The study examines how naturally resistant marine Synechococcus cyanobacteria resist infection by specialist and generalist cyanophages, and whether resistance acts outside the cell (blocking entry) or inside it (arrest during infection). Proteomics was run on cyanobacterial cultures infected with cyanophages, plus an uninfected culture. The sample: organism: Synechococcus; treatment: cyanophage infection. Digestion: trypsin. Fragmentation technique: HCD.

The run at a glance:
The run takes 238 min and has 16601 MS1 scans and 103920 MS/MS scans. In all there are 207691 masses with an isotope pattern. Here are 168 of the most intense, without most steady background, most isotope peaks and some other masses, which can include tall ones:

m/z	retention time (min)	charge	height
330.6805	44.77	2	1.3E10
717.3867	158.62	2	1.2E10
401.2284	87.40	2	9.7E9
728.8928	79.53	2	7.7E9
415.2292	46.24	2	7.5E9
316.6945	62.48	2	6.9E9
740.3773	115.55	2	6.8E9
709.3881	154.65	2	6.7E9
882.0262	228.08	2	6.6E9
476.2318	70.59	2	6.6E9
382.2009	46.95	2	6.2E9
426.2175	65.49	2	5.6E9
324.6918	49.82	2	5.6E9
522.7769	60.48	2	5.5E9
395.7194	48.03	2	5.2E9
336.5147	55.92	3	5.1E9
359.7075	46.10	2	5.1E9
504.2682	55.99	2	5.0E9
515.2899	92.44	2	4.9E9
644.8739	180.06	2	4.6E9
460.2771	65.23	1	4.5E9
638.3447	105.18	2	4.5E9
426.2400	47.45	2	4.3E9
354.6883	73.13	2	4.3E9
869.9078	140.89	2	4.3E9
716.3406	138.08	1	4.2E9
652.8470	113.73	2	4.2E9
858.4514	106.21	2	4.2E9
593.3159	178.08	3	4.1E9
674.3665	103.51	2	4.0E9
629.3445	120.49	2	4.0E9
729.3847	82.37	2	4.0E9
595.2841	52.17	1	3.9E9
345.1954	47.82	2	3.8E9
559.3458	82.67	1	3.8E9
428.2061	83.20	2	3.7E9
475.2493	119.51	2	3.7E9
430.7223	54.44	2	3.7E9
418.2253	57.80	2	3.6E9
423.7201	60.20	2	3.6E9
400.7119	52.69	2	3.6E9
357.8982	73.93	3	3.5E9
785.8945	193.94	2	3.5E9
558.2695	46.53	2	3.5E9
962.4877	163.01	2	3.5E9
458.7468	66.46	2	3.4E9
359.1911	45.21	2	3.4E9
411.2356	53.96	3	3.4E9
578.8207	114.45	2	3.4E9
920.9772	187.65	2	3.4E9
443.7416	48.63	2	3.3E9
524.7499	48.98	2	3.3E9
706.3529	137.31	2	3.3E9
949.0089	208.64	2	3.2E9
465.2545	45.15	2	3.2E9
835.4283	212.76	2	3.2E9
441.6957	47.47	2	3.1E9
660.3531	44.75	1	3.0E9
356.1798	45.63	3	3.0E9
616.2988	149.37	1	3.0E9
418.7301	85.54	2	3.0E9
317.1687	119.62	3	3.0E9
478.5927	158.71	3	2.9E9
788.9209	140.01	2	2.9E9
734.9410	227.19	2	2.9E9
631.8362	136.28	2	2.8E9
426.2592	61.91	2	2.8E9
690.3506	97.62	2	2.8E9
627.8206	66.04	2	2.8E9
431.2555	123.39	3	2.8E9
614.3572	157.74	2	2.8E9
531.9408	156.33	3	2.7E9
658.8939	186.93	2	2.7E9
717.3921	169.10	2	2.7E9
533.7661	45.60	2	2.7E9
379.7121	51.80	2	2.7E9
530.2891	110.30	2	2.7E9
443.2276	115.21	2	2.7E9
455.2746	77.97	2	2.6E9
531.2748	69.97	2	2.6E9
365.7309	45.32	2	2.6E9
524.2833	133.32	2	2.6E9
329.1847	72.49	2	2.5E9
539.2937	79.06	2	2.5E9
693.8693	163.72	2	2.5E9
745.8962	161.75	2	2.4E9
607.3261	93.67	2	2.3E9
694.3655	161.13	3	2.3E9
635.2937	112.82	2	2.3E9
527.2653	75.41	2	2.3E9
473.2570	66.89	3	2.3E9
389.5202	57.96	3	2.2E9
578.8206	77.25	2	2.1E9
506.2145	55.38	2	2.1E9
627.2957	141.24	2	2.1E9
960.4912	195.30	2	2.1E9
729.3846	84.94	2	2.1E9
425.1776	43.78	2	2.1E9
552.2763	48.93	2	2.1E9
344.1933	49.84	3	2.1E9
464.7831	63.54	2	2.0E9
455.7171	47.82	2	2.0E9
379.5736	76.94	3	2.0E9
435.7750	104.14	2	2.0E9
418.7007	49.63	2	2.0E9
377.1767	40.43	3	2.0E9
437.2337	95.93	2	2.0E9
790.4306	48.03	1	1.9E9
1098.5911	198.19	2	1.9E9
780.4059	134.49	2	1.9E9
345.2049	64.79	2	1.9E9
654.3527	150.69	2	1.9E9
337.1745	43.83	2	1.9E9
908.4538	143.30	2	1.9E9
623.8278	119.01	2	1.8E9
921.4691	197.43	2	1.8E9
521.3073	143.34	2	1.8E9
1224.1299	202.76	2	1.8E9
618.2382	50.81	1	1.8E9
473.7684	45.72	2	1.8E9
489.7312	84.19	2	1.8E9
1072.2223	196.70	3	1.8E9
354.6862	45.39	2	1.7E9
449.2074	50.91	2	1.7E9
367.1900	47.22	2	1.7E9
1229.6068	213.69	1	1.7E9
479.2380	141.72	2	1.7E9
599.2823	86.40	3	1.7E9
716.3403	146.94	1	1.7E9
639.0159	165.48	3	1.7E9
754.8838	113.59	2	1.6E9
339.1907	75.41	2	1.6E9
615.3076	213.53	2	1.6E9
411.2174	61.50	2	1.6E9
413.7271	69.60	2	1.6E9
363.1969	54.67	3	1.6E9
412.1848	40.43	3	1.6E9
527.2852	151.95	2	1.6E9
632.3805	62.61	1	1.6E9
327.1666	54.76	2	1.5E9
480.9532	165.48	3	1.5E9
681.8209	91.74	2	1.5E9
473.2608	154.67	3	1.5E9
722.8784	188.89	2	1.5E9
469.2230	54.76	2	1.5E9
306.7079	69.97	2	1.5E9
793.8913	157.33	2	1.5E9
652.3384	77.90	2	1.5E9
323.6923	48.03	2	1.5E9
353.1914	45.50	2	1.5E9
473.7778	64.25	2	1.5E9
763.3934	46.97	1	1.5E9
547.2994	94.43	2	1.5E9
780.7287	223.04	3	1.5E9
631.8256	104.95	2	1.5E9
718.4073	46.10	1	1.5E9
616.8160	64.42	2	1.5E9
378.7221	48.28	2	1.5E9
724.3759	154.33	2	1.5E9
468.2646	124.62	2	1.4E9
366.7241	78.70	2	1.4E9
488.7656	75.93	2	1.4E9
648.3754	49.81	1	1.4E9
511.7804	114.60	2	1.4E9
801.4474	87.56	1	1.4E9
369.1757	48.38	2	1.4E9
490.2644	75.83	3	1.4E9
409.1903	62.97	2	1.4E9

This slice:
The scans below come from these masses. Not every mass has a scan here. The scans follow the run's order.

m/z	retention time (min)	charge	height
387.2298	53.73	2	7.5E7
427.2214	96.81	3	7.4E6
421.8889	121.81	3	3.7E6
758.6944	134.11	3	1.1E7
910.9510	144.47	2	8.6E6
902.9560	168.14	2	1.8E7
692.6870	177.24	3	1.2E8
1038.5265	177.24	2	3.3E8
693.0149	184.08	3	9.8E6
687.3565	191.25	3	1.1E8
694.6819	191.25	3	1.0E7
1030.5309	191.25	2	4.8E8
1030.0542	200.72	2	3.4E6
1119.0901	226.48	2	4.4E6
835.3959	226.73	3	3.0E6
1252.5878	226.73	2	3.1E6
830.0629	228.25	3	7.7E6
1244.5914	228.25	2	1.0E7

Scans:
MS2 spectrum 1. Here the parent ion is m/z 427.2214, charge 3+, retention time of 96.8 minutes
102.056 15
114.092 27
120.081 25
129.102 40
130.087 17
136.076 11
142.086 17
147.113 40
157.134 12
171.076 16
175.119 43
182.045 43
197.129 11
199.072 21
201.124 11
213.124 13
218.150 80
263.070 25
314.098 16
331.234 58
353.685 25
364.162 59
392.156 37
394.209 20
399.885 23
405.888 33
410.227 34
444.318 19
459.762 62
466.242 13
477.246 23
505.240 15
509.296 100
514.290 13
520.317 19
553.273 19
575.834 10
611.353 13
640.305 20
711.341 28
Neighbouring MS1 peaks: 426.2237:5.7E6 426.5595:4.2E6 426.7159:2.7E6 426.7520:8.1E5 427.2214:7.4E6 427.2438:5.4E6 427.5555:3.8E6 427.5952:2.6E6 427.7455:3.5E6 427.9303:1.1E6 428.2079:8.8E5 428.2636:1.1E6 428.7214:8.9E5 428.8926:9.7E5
Peaks accounted for: 175.12 (y1+ +R), 353.69 (y5++), 410.23 (y6++ +L), 459.76 (y7++ +V), 509.30 (y8++ +V), 263.07 (b2+ +DM(ox)), 553.27 (b9++), 199.07 (b2-CH4SO+), 405.89 (precursor-CH4SO+++), 136.08 (immonium Y)
Likeliest peptide: DM(ox)VVLPYRDR
Chance of being right: 98%

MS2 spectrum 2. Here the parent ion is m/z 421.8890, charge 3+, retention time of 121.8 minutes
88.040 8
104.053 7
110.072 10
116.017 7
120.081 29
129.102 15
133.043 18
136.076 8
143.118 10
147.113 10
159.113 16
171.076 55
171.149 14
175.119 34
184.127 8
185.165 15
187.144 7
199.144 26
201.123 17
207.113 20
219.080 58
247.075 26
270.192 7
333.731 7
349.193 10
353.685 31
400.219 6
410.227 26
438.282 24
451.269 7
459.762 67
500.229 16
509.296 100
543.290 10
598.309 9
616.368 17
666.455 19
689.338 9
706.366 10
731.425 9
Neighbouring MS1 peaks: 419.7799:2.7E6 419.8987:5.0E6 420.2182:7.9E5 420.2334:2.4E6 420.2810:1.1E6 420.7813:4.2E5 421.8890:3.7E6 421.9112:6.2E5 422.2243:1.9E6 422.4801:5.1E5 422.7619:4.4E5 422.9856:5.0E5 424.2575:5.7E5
Compared with scan 1, the neutral mass is about 16.00 Da lighter. Recurring here: that scan's y1+, y5++, y6++, y7++ and y8++. Moved by the same mass: scan 1's b2+ to 247.08.
Peaks accounted for: 175.12 (y1+ +R), 706.37 (y5+), 353.69 (y5++), 410.23 (y6++ +L), 459.76 (y7++ +V), 509.30 (y8++ +V), 247.08 (b2+ +DM), 689.34 (y5-NH3+), 88.04 (a1+), 219.08 (a2+), 171.15 (int. VV-CO), 199.14 (int. VV), 104.05 (immonium M), 136.08 (immonium Y)
Likeliest peptide: DMVVLPYRDR
Chance of being right: 99%

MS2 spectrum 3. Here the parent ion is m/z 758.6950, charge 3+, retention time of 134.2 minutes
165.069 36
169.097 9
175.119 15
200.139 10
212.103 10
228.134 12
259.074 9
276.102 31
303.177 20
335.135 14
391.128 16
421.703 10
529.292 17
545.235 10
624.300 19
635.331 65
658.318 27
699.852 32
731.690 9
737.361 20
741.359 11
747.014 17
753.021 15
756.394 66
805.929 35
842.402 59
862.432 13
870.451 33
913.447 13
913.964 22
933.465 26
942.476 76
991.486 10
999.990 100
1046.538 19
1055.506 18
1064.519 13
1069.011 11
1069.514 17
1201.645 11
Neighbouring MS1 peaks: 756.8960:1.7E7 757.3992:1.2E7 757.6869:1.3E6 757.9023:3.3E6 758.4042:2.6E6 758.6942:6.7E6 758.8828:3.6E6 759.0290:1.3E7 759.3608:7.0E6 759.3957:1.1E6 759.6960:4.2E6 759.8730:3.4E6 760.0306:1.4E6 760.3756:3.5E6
Peaks accounted for: 175.12 (y1+ +R), 303.18 (y2+ +Q), 529.29 (y8++), 635.33 (y10++ +PD), 699.85 (y11++ +E), 756.39 (y12++ +L), 805.93 (y13++ +V), 870.45 (y14++ +E), 913.96 (y15++ +S), 942.48 (y16++ +G), 999.99 (y17++ +D), 276.10 (b2+ +M(ox)Q), 391.13 (b3+ +D), 933.47 (y16-H2O++), 991.49 (y17-NH3++), 1055.51 (y18-NH3++), 212.10 (b2-CH4SO+), 259.07 (b2-NH3+), 737.36 (precursor-CH4SO+++), 753.02 (precursor-NH3+++)
Likeliest peptide: M(ox)QDGSEVLEPDENRLLEQR
Chance of being right: 99%

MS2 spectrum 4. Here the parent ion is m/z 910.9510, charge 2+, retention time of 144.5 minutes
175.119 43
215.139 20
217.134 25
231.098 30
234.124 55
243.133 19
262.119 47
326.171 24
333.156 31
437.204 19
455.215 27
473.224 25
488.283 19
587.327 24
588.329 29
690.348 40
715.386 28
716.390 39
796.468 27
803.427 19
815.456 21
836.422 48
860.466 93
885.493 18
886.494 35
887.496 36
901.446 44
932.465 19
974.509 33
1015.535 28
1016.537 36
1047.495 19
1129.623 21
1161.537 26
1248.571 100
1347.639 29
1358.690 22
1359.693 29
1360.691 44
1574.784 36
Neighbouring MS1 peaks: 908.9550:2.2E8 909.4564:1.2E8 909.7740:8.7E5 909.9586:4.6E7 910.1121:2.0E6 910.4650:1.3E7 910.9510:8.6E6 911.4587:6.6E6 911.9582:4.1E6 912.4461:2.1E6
Peaks accounted for: 175.12 (y1+ +R), 860.47 (y7+), 974.51 (y8+ +N), 1360.69 (y12+), 262.12 (b2+ +(cam)-GF), 333.16 (b3+ +A), 796.47 (y7-CH4SO+), 234.12 (a2+)
Likeliest peptide: (cam)-GFAQGTDLNPSLM(ox)QIR
Chance of being right: 40%
Alternatives: other [60%]

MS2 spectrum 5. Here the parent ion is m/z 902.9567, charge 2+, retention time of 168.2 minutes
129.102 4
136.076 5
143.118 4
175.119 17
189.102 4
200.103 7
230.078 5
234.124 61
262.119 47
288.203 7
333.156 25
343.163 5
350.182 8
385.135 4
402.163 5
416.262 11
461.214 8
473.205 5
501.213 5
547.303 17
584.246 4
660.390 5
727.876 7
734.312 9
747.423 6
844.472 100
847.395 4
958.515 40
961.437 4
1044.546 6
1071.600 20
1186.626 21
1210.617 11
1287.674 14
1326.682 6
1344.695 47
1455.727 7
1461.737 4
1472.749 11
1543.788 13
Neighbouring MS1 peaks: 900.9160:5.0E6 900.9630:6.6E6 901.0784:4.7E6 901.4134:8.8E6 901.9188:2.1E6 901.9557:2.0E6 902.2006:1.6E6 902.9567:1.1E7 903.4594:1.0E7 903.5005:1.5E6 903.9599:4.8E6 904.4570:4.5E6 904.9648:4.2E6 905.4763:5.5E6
Peaks accounted for: 175.12 (y1+ +R), 288.20 (y2+ +I), 416.26 (y3+ +Q), 547.30 (y4+ +M), 660.39 (y5+ +L), 747.42 (y6+ +S), 844.47 (y7+ +P), 958.52 (y8+ +N), 1071.60 (y9+ +L), 1186.63 (y10+ +D), 1287.67 (y11+ +T), 1344.70 (y12+ +G), 1472.75 (y13+ +Q), 1543.79 (y14+ +A), 262.12 (b2+ +(cam)-GF), 333.16 (b3+ +A), 461.21 (b4+ +Q), 734.31 (b7+ +GTD), 847.40 (b8+ +L), 961.44 (b9+ +N), 1326.68 (y12-H2O+), 1455.73 (y13-NH3+), 727.88 (y13-H2O++), 501.21 (b5-NH3+), 234.12 (a2+), 200.10 (int. AQ), 343.16 (int. DLN), 402.16 (int. QGTD)
Likeliest peptide: (cam)-GFAQGTDLNPSLMQIR
Chance of being right: 65%
Alternatives: other [35%]

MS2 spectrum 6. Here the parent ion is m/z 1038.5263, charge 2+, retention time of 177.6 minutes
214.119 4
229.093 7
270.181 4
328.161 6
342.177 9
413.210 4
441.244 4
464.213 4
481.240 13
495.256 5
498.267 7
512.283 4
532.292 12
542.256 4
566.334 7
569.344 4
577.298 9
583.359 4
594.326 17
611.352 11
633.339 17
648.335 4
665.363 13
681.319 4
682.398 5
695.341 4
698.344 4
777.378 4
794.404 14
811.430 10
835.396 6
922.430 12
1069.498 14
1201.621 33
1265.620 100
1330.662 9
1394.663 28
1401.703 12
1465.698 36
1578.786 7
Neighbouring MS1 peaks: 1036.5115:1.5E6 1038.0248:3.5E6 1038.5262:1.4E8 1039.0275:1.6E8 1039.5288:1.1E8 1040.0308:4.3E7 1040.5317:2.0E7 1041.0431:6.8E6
Peaks accounted for: 532.29 (y4+), 633.34 (y5+ +T), 835.40 (y7+ +SD), 922.43 (y8+ +S), 1069.50 (y9+ +F), 1265.62 (y11+ +PV), 1394.66 (y12+ +E), 1465.70 (y13+ +A), 1578.79 (y14+ +L), 270.18 (b3+ +GIV), 498.27 (b5+ +NN), 611.35 (b6+ +L), 811.43 (b8+ +AE), 569.34 (y5-CH4SO+), 1201.62 (y11-CH4SO+), 1330.66 (y12-CH4SO+), 1401.70 (y13-CH4SO+), 481.24 (b5-NH3+), 594.33 (b6-NH3+), 665.36 (b7-NH3+), 794.40 (b8-NH3+), 583.36 (a6+), 214.12 (int. VN), 229.09 (int. NN), 328.16 (int. VNN), 342.18 (int. NNL), 441.24 (int. IVNN)
Likeliest peptide: GIVNNLAEPVFSSDTPM(ox)IR
Chance of being right: 99%

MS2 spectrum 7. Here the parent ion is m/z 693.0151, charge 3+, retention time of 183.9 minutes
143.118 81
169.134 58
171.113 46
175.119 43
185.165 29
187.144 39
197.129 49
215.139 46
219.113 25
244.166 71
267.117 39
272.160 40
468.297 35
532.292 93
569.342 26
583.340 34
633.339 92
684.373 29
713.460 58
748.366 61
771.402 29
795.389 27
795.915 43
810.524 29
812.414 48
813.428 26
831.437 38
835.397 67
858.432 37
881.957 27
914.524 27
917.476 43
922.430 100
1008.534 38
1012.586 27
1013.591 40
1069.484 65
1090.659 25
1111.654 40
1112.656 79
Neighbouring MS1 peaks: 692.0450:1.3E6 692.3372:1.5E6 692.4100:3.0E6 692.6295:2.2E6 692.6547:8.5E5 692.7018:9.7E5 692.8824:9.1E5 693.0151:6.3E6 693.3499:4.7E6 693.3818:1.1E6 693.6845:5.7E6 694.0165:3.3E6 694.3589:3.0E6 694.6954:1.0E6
Compared with scan 6, this peptide measures about 0.99 Da heavier. Shared peaks include that scan's y4+, y5+, y7+ and y8+. Moved by the same mass: that scan's b8+ to 812.41.
Peaks accounted for: 175.12 (y1+ +R), 532.29 (y4+ +PM(ox)I), 633.34 (y5+ +T), 748.37 (y6+ +D), 835.40 (y7+ +S), 922.43 (y8+ +S), 171.11 (b2+ +GI), 812.41 (b8+), 1008.53 (b10+ +PV), 569.34 (y5-CH4SO+), 771.40 (y7-CH4SO+), 858.43 (y8-CH4SO+), 795.39 (b8-NH3+), 143.12 (a2+), 169.13 (int. PV-CO), 197.13 (int. PV)
Likeliest peptide: GIVN(deam)NLAEPVFSSDTPM(ox)IR
Chance of being right: 55%
Alternatives: GIVNN(deam)LAEPVFSSDTPM(ox)IR [35%]
Positional isomers that this scan does not fully resolve.

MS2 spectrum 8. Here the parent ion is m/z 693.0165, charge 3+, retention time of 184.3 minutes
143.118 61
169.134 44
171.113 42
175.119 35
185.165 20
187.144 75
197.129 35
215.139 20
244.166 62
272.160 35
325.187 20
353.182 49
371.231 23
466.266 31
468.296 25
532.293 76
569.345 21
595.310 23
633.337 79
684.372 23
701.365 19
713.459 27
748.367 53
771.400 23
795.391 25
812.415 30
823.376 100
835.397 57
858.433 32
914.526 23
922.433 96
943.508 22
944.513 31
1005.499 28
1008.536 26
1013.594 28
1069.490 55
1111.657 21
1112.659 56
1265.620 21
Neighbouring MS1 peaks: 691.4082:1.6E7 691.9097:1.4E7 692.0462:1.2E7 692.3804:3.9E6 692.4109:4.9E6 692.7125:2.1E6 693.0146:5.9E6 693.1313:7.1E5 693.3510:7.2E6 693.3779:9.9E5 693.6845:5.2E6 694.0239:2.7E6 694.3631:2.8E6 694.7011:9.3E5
Relative to scan 6, the neutral mass is about 0.99 Da heavier. Recurring here: that scan's y4+, y5+, y7+, y8+, y9+ and y11+. Moved by the same mass: scan 6's b8+ to 812.42.
Peaks accounted for: 175.12 (y1+ +R), 532.29 (y4+ +PM(ox)I), 633.34 (y5+ +T), 748.37 (y6+ +D), 835.40 (y7+ +S), 922.43 (y8+ +S), 1069.49 (y9+ +F), 1265.62 (y11+ +PV), 171.11 (b2+ +GI), 812.42 (b8+), 1008.54 (b10+ +PV), 468.30 (y4-CH4SO+), 569.35 (y5-CH4SO+), 684.37 (y6-CH4SO+), 771.40 (y7-CH4SO+), 858.43 (y8-CH4SO+), 1005.50 (y9-CH4SO+), 595.31 (b6-NH3+), 795.39 (b8-NH3+), 143.12 (a2+), 169.13 (int. PV-CO), 197.13 (int. PV)
Likeliest peptide: GIVN(deam)NLAEPVFSSDTPM(ox)IR
Chance of being right: 70%
Alternatives: GIVNN(deam)LAEPVFSSDTPM(ox)IR [20%]
Positional isomers that this scan does not fully resolve.

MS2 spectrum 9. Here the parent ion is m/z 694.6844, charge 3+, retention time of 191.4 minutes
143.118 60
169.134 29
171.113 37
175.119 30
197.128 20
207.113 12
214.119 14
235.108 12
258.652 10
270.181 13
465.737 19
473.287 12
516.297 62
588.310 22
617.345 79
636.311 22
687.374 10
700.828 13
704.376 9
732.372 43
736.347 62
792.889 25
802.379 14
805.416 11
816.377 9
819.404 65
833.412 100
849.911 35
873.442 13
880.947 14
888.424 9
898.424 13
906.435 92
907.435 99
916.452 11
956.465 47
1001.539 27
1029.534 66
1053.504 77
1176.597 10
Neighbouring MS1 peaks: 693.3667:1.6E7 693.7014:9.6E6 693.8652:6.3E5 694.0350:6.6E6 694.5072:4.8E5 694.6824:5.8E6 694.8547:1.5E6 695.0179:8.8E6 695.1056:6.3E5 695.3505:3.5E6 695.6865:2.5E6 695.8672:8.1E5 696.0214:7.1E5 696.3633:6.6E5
Peaks accounted for: 175.12 (y1+ +R), 516.30 (y4+ +PMI), 258.65 (y4++), 617.35 (y5+ +T), 732.37 (y6+ +D), 819.40 (y7+ +S), 906.44 (y8+ +S), 1053.50 (y9+ +F), 700.83 (y12++ +E(na)PV), 736.35 (y13++ +A), 792.89 (y14++ +L), 849.91 (y15++ +N), 956.47 (y17++ +VN), 171.11 (b2+ +GI), 270.18 (b3+ +V), 833.41 (b8+), 1029.53 (b10+ +PV), 1176.60 (b11+ +F), 802.38 (y7-NH3+), 888.42 (y8-H2O+), 898.42 (y16-NH3++), 143.12 (a2+), 805.42 (a8+), 1001.54 (a10+), 169.13 (int. PV-CO), 197.13 (int. PV), 207.11 (int. FS-CO), 214.12 (int. VN), 235.11 (int. FS), 907.44 (y8+ iso1)
Likeliest peptide: GIVNNLAEPVFSSDTPMIR + a sodium ion in place of a proton (+21.982 Da) (site open)
Chance of being right: 90%

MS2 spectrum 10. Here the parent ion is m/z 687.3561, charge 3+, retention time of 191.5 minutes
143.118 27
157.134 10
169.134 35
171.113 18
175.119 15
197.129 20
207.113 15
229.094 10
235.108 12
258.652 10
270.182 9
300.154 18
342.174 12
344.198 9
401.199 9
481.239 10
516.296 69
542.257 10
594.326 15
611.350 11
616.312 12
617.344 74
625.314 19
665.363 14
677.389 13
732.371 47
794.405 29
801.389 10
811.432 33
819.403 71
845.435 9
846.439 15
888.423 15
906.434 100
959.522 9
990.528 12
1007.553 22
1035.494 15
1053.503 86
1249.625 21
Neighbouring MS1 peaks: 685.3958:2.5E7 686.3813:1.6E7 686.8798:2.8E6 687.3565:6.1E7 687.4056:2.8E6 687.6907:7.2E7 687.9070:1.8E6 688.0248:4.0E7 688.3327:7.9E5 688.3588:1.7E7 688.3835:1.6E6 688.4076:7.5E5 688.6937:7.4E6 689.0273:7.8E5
Relative to scan 6, the neutral mass is about 15.99 Da lighter. Recurring here: that scan's b3+, b6+ and b8+. Moved by the same mass: scan 6's y4+ to 516.30, y5+ to 617.34, y7+ to 819.40, y8+ to 906.43, y9+ to 1053.50.
Peaks accounted for: 175.12 (y1+ +R), 516.30 (y4+ +PMI), 258.65 (y4++), 617.34 (y5+ +T), 732.37 (y6+ +D), 819.40 (y7+ +S), 906.43 (y8+ +S), 1053.50 (y9+ +F), 1249.63 (y11+ +PV), 625.31 (y11++), 171.11 (b2+ +GI), 270.18 (b3+ +V), 611.35 (b6+ +NNL), 811.43 (b8+ +AE), 1007.55 (b10+ +PV), 801.39 (y7-H2O+), 401.20 (y7-H2O++), 888.42 (y8-H2O+), 1035.49 (y9-H2O+), 616.31 (y11-H2O++), 481.24 (b5-NH3+), 594.33 (b6-NH3+), 665.36 (b7-NH3+), 794.41 (b8-NH3+), 990.53 (b10-NH3+), 143.12 (a2+), 169.13 (int. PV-CO), 197.13 (int. PV), 207.11 (int. FS-CO), 229.09 (int. NN), 235.11 (int. FS), 342.17 (int. NNL), 344.20 (int. PVF)
Likeliest peptide: GIVNNLAEPVFSSDTPMIR
Chance of being right: 99%

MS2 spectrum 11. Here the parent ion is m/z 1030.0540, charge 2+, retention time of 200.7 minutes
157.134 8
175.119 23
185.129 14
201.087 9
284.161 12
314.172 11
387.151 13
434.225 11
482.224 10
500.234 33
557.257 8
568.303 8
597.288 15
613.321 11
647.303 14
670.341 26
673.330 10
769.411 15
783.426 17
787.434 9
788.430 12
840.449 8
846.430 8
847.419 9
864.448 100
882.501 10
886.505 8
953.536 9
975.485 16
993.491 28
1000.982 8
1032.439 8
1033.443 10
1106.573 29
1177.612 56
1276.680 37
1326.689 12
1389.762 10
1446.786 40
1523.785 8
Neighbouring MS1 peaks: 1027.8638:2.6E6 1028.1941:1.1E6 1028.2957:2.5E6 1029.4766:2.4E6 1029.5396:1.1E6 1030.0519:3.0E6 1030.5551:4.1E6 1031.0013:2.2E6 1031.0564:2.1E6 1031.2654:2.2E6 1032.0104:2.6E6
Peaks accounted for: 434.23 (y4+), 597.29 (y5+ +Y), 864.45 (y8+ +PGL), 993.49 (y9+ +E), 1106.57 (y10+ +L), 1177.61 (y11+ +A), 1276.68 (y12+ +V), 1389.76 (y13+ +L), 1446.79 (y14+ +G), 185.13 (b2+ +IA), 314.17 (b3+ +E), 500.23 (b5+ +AD), 613.32 (b6+ +I), 670.34 (b7+ +G), 783.43 (b8+ +L), 882.50 (b9+ +V), 953.54 (b10+ +A), 846.43 (y8-H2O+), 847.42 (y8-NH3+), 975.49 (y9-H2O+), 482.22 (b5-H2O+), 157.13 (a2+), 201.09 (int. AE), 387.15 (int. AEAD), 647.30 (int. PGLYTD)
Likeliest peptide: IAEADIGLVALEPGLYTDAK
Chance of being right: 99%

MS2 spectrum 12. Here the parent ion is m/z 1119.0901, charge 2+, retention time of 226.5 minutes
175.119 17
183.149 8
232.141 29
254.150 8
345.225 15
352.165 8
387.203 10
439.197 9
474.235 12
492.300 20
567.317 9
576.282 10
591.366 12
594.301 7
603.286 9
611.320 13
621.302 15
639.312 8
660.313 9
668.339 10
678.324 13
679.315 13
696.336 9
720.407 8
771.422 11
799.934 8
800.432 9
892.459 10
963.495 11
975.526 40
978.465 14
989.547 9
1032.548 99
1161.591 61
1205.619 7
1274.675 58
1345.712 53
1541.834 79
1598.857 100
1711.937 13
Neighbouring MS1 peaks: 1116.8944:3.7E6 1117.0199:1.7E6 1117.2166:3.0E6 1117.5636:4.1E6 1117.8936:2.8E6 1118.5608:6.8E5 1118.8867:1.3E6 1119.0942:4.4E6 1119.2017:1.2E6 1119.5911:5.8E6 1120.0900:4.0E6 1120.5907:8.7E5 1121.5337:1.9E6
Peaks accounted for: 175.12 (y1+ +R), 232.14 (y2+ +G), 345.23 (y3+ +L), 591.37 (y5+ +VF), 720.41 (y6+ +E), 975.53 (y9+ +PGT), 1032.55 (y10+ +G), 1161.59 (y11+ +E), 1274.68 (y12+ +L), 1345.71 (y13+ +A), 1541.83 (y15+ +PV), 771.42 (y15++), 1598.86 (y16+ +G), 799.93 (y16++), 1711.94 (y17+ +L), 352.17 (b3+ +FGF), 439.20 (b4+ +S), 639.31 (b6+ +SL), 696.34 (b7+ +G), 892.46 (b9+ +PV), 963.50 (b10+ +A), 1205.62 (b12+ +LE), 621.30 (b6-H2O+), 678.32 (b7-H2O+), 611.32 (a6+), 668.34 (a7+), 254.15 (int. GPV), 567.32 (int. PVALEG), 800.43 (y16++ iso1)
Likeliest peptide: FGFSSLGPVALEGPGTEVFLGR
Chance of being right: 99%

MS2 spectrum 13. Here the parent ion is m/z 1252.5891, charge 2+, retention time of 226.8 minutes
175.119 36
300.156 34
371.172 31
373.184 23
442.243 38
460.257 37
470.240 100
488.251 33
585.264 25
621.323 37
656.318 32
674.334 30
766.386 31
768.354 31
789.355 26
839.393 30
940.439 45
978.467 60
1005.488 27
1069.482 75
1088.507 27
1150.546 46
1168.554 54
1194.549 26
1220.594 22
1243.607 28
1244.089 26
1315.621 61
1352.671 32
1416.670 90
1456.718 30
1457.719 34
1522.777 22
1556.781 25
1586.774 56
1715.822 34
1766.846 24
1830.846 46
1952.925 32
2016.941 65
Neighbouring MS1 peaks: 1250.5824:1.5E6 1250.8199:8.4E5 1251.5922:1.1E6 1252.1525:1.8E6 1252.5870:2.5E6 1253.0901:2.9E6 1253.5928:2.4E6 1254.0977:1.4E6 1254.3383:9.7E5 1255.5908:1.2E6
Peaks accounted for: 621.32 (y7+), 768.35 (y8+ +M(ox)), 839.39 (y9+ +A), 940.44 (y10+ +T), 1069.48 (y11+ +E), 1168.55 (y12+ +V), 1315.62 (y13+ +F), 1416.67 (y14+ +T), 1586.77 (y16+ +GL), 1715.82 (y17+ +E), 1830.85 (y18+ +D), 2016.94 (y19+ +W), 1150.55 (y22++ +PSV), 488.25 (b5+), 674.33 (b6+ +W), 789.36 (b7+ +D), 1088.51 (b10+ +EGL), 1005.49 (y11-CH4SO+), 1352.67 (y14-CH4SO+), 1522.78 (y16-CH4SO+), 1766.85 (y18-CH4SO+), 1952.93 (y19-CH4SO+), 371.17 (b4-H2O+), 470.24 (b5-H2O+), 656.32 (b6-H2O+), 460.26 (a5+), 1220.59 (precursor-CH4SO++), 1244.09 (precursor-NH3++), 300.16 (int. EGL), 373.18 (int. SVW), 585.26 (int. PSVWD)
Likeliest peptide: FGPSVWDEGLTFVETAM(ox)SSGGSVK
Chance of being right: 99%

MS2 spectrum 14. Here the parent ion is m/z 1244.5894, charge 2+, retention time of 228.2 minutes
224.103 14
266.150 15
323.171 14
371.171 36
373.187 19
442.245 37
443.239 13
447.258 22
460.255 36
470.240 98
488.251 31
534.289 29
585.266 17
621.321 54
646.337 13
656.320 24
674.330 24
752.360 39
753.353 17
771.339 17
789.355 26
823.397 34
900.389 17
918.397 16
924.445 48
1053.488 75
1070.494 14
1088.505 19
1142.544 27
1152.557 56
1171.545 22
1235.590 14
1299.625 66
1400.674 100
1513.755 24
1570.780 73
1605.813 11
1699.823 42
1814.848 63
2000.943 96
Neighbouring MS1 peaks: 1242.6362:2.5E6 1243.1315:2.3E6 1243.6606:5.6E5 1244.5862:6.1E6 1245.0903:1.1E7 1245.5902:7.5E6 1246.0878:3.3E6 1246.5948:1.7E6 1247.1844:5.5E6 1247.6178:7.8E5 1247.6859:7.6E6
Relative to scan 13, this peptide measures about 16.00 Da lighter. Recurring here: that scan's b5+, b6+, b7+, b10+ and y7+. Shifted by that mass: that scan's y8+ to 752.36, y9+ to 823.40, y10+ to 924.45, y11+ to 1053.49, y12+ to 1152.56.
Peaks accounted for: 447.26 (y5+), 534.29 (y6+ +S), 621.32 (y7+ +S), 752.36 (y8+ +M), 823.40 (y9+ +A), 924.45 (y10+ +T), 1053.49 (y11+ +E), 1152.56 (y12+ +V), 1299.63 (y13+ +F), 1400.67 (y14+ +T), 1513.76 (y15+ +L), 1570.78 (y16+ +G), 1699.82 (y17+ +E), 1814.85 (y18+ +D), 2000.94 (y19+ +W), 1142.54 (y22++ +PSV), 488.25 (b5+), 674.33 (b6+ +W), 789.36 (b7+ +D), 918.40 (b8+ +E), 1088.51 (b10+ +GL), 371.17 (b4-H2O+), 470.24 (b5-H2O+), 656.32 (b6-H2O+), 771.34 (b7-H2O+), 900.39 (b8-H2O+), 1070.49 (b10-H2O+), 1171.55 (b11-H2O+), 460.26 (a5+), 646.34 (a6+), 1235.59 (precursor-H2O++), 373.19 (int. SVW), 585.27 (int. PSVWD)
Likeliest peptide: FGPSVWDEGLTFVETAMSSGGSVK
Chance of being right: 99%

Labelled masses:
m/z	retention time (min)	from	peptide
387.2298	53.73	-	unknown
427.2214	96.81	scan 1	DM(ox)VVLPYRDR
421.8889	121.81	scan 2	DMVVLPYRDR
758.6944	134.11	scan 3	M(ox)QDGSEVLEPDENRLLEQR
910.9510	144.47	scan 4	(cam)-GFAQGTDLNPSLM(ox)QIR (only a guess)
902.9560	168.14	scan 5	(cam)-GFAQGTDLNPSLMQIR (uncertain)
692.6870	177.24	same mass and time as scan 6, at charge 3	GIVNNLAEPVFSSDTPM(ox)IR
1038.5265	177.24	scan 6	GIVNNLAEPVFSSDTPM(ox)IR
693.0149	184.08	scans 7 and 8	GIVN(deam)NLAEPVFSSDTPM(ox)IR (site uncertain)
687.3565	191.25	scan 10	GIVNNLAEPVFSSDTPMIR
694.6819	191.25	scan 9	GIVNNLAEPVFSSDTPMIR with a sodium ion in place of a proton (+21.982 Da) (unlocalised)
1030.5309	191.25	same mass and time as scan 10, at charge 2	GIVNNLAEPVFSSDTPMIR
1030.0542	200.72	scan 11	IAEADIGLVALEPGLYTDAK
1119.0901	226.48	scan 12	FGFSSLGPVALEGPGTEVFLGR
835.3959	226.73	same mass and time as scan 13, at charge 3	FGPSVWDEGLTFVETAM(ox)SSGGSVK
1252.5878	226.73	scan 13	FGPSVWDEGLTFVETAM(ox)SSGGSVK
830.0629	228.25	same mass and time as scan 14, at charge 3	FGPSVWDEGLTFVETAMSSGGSVK
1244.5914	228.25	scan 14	FGPSVWDEGLTFVETAMSSGGSVK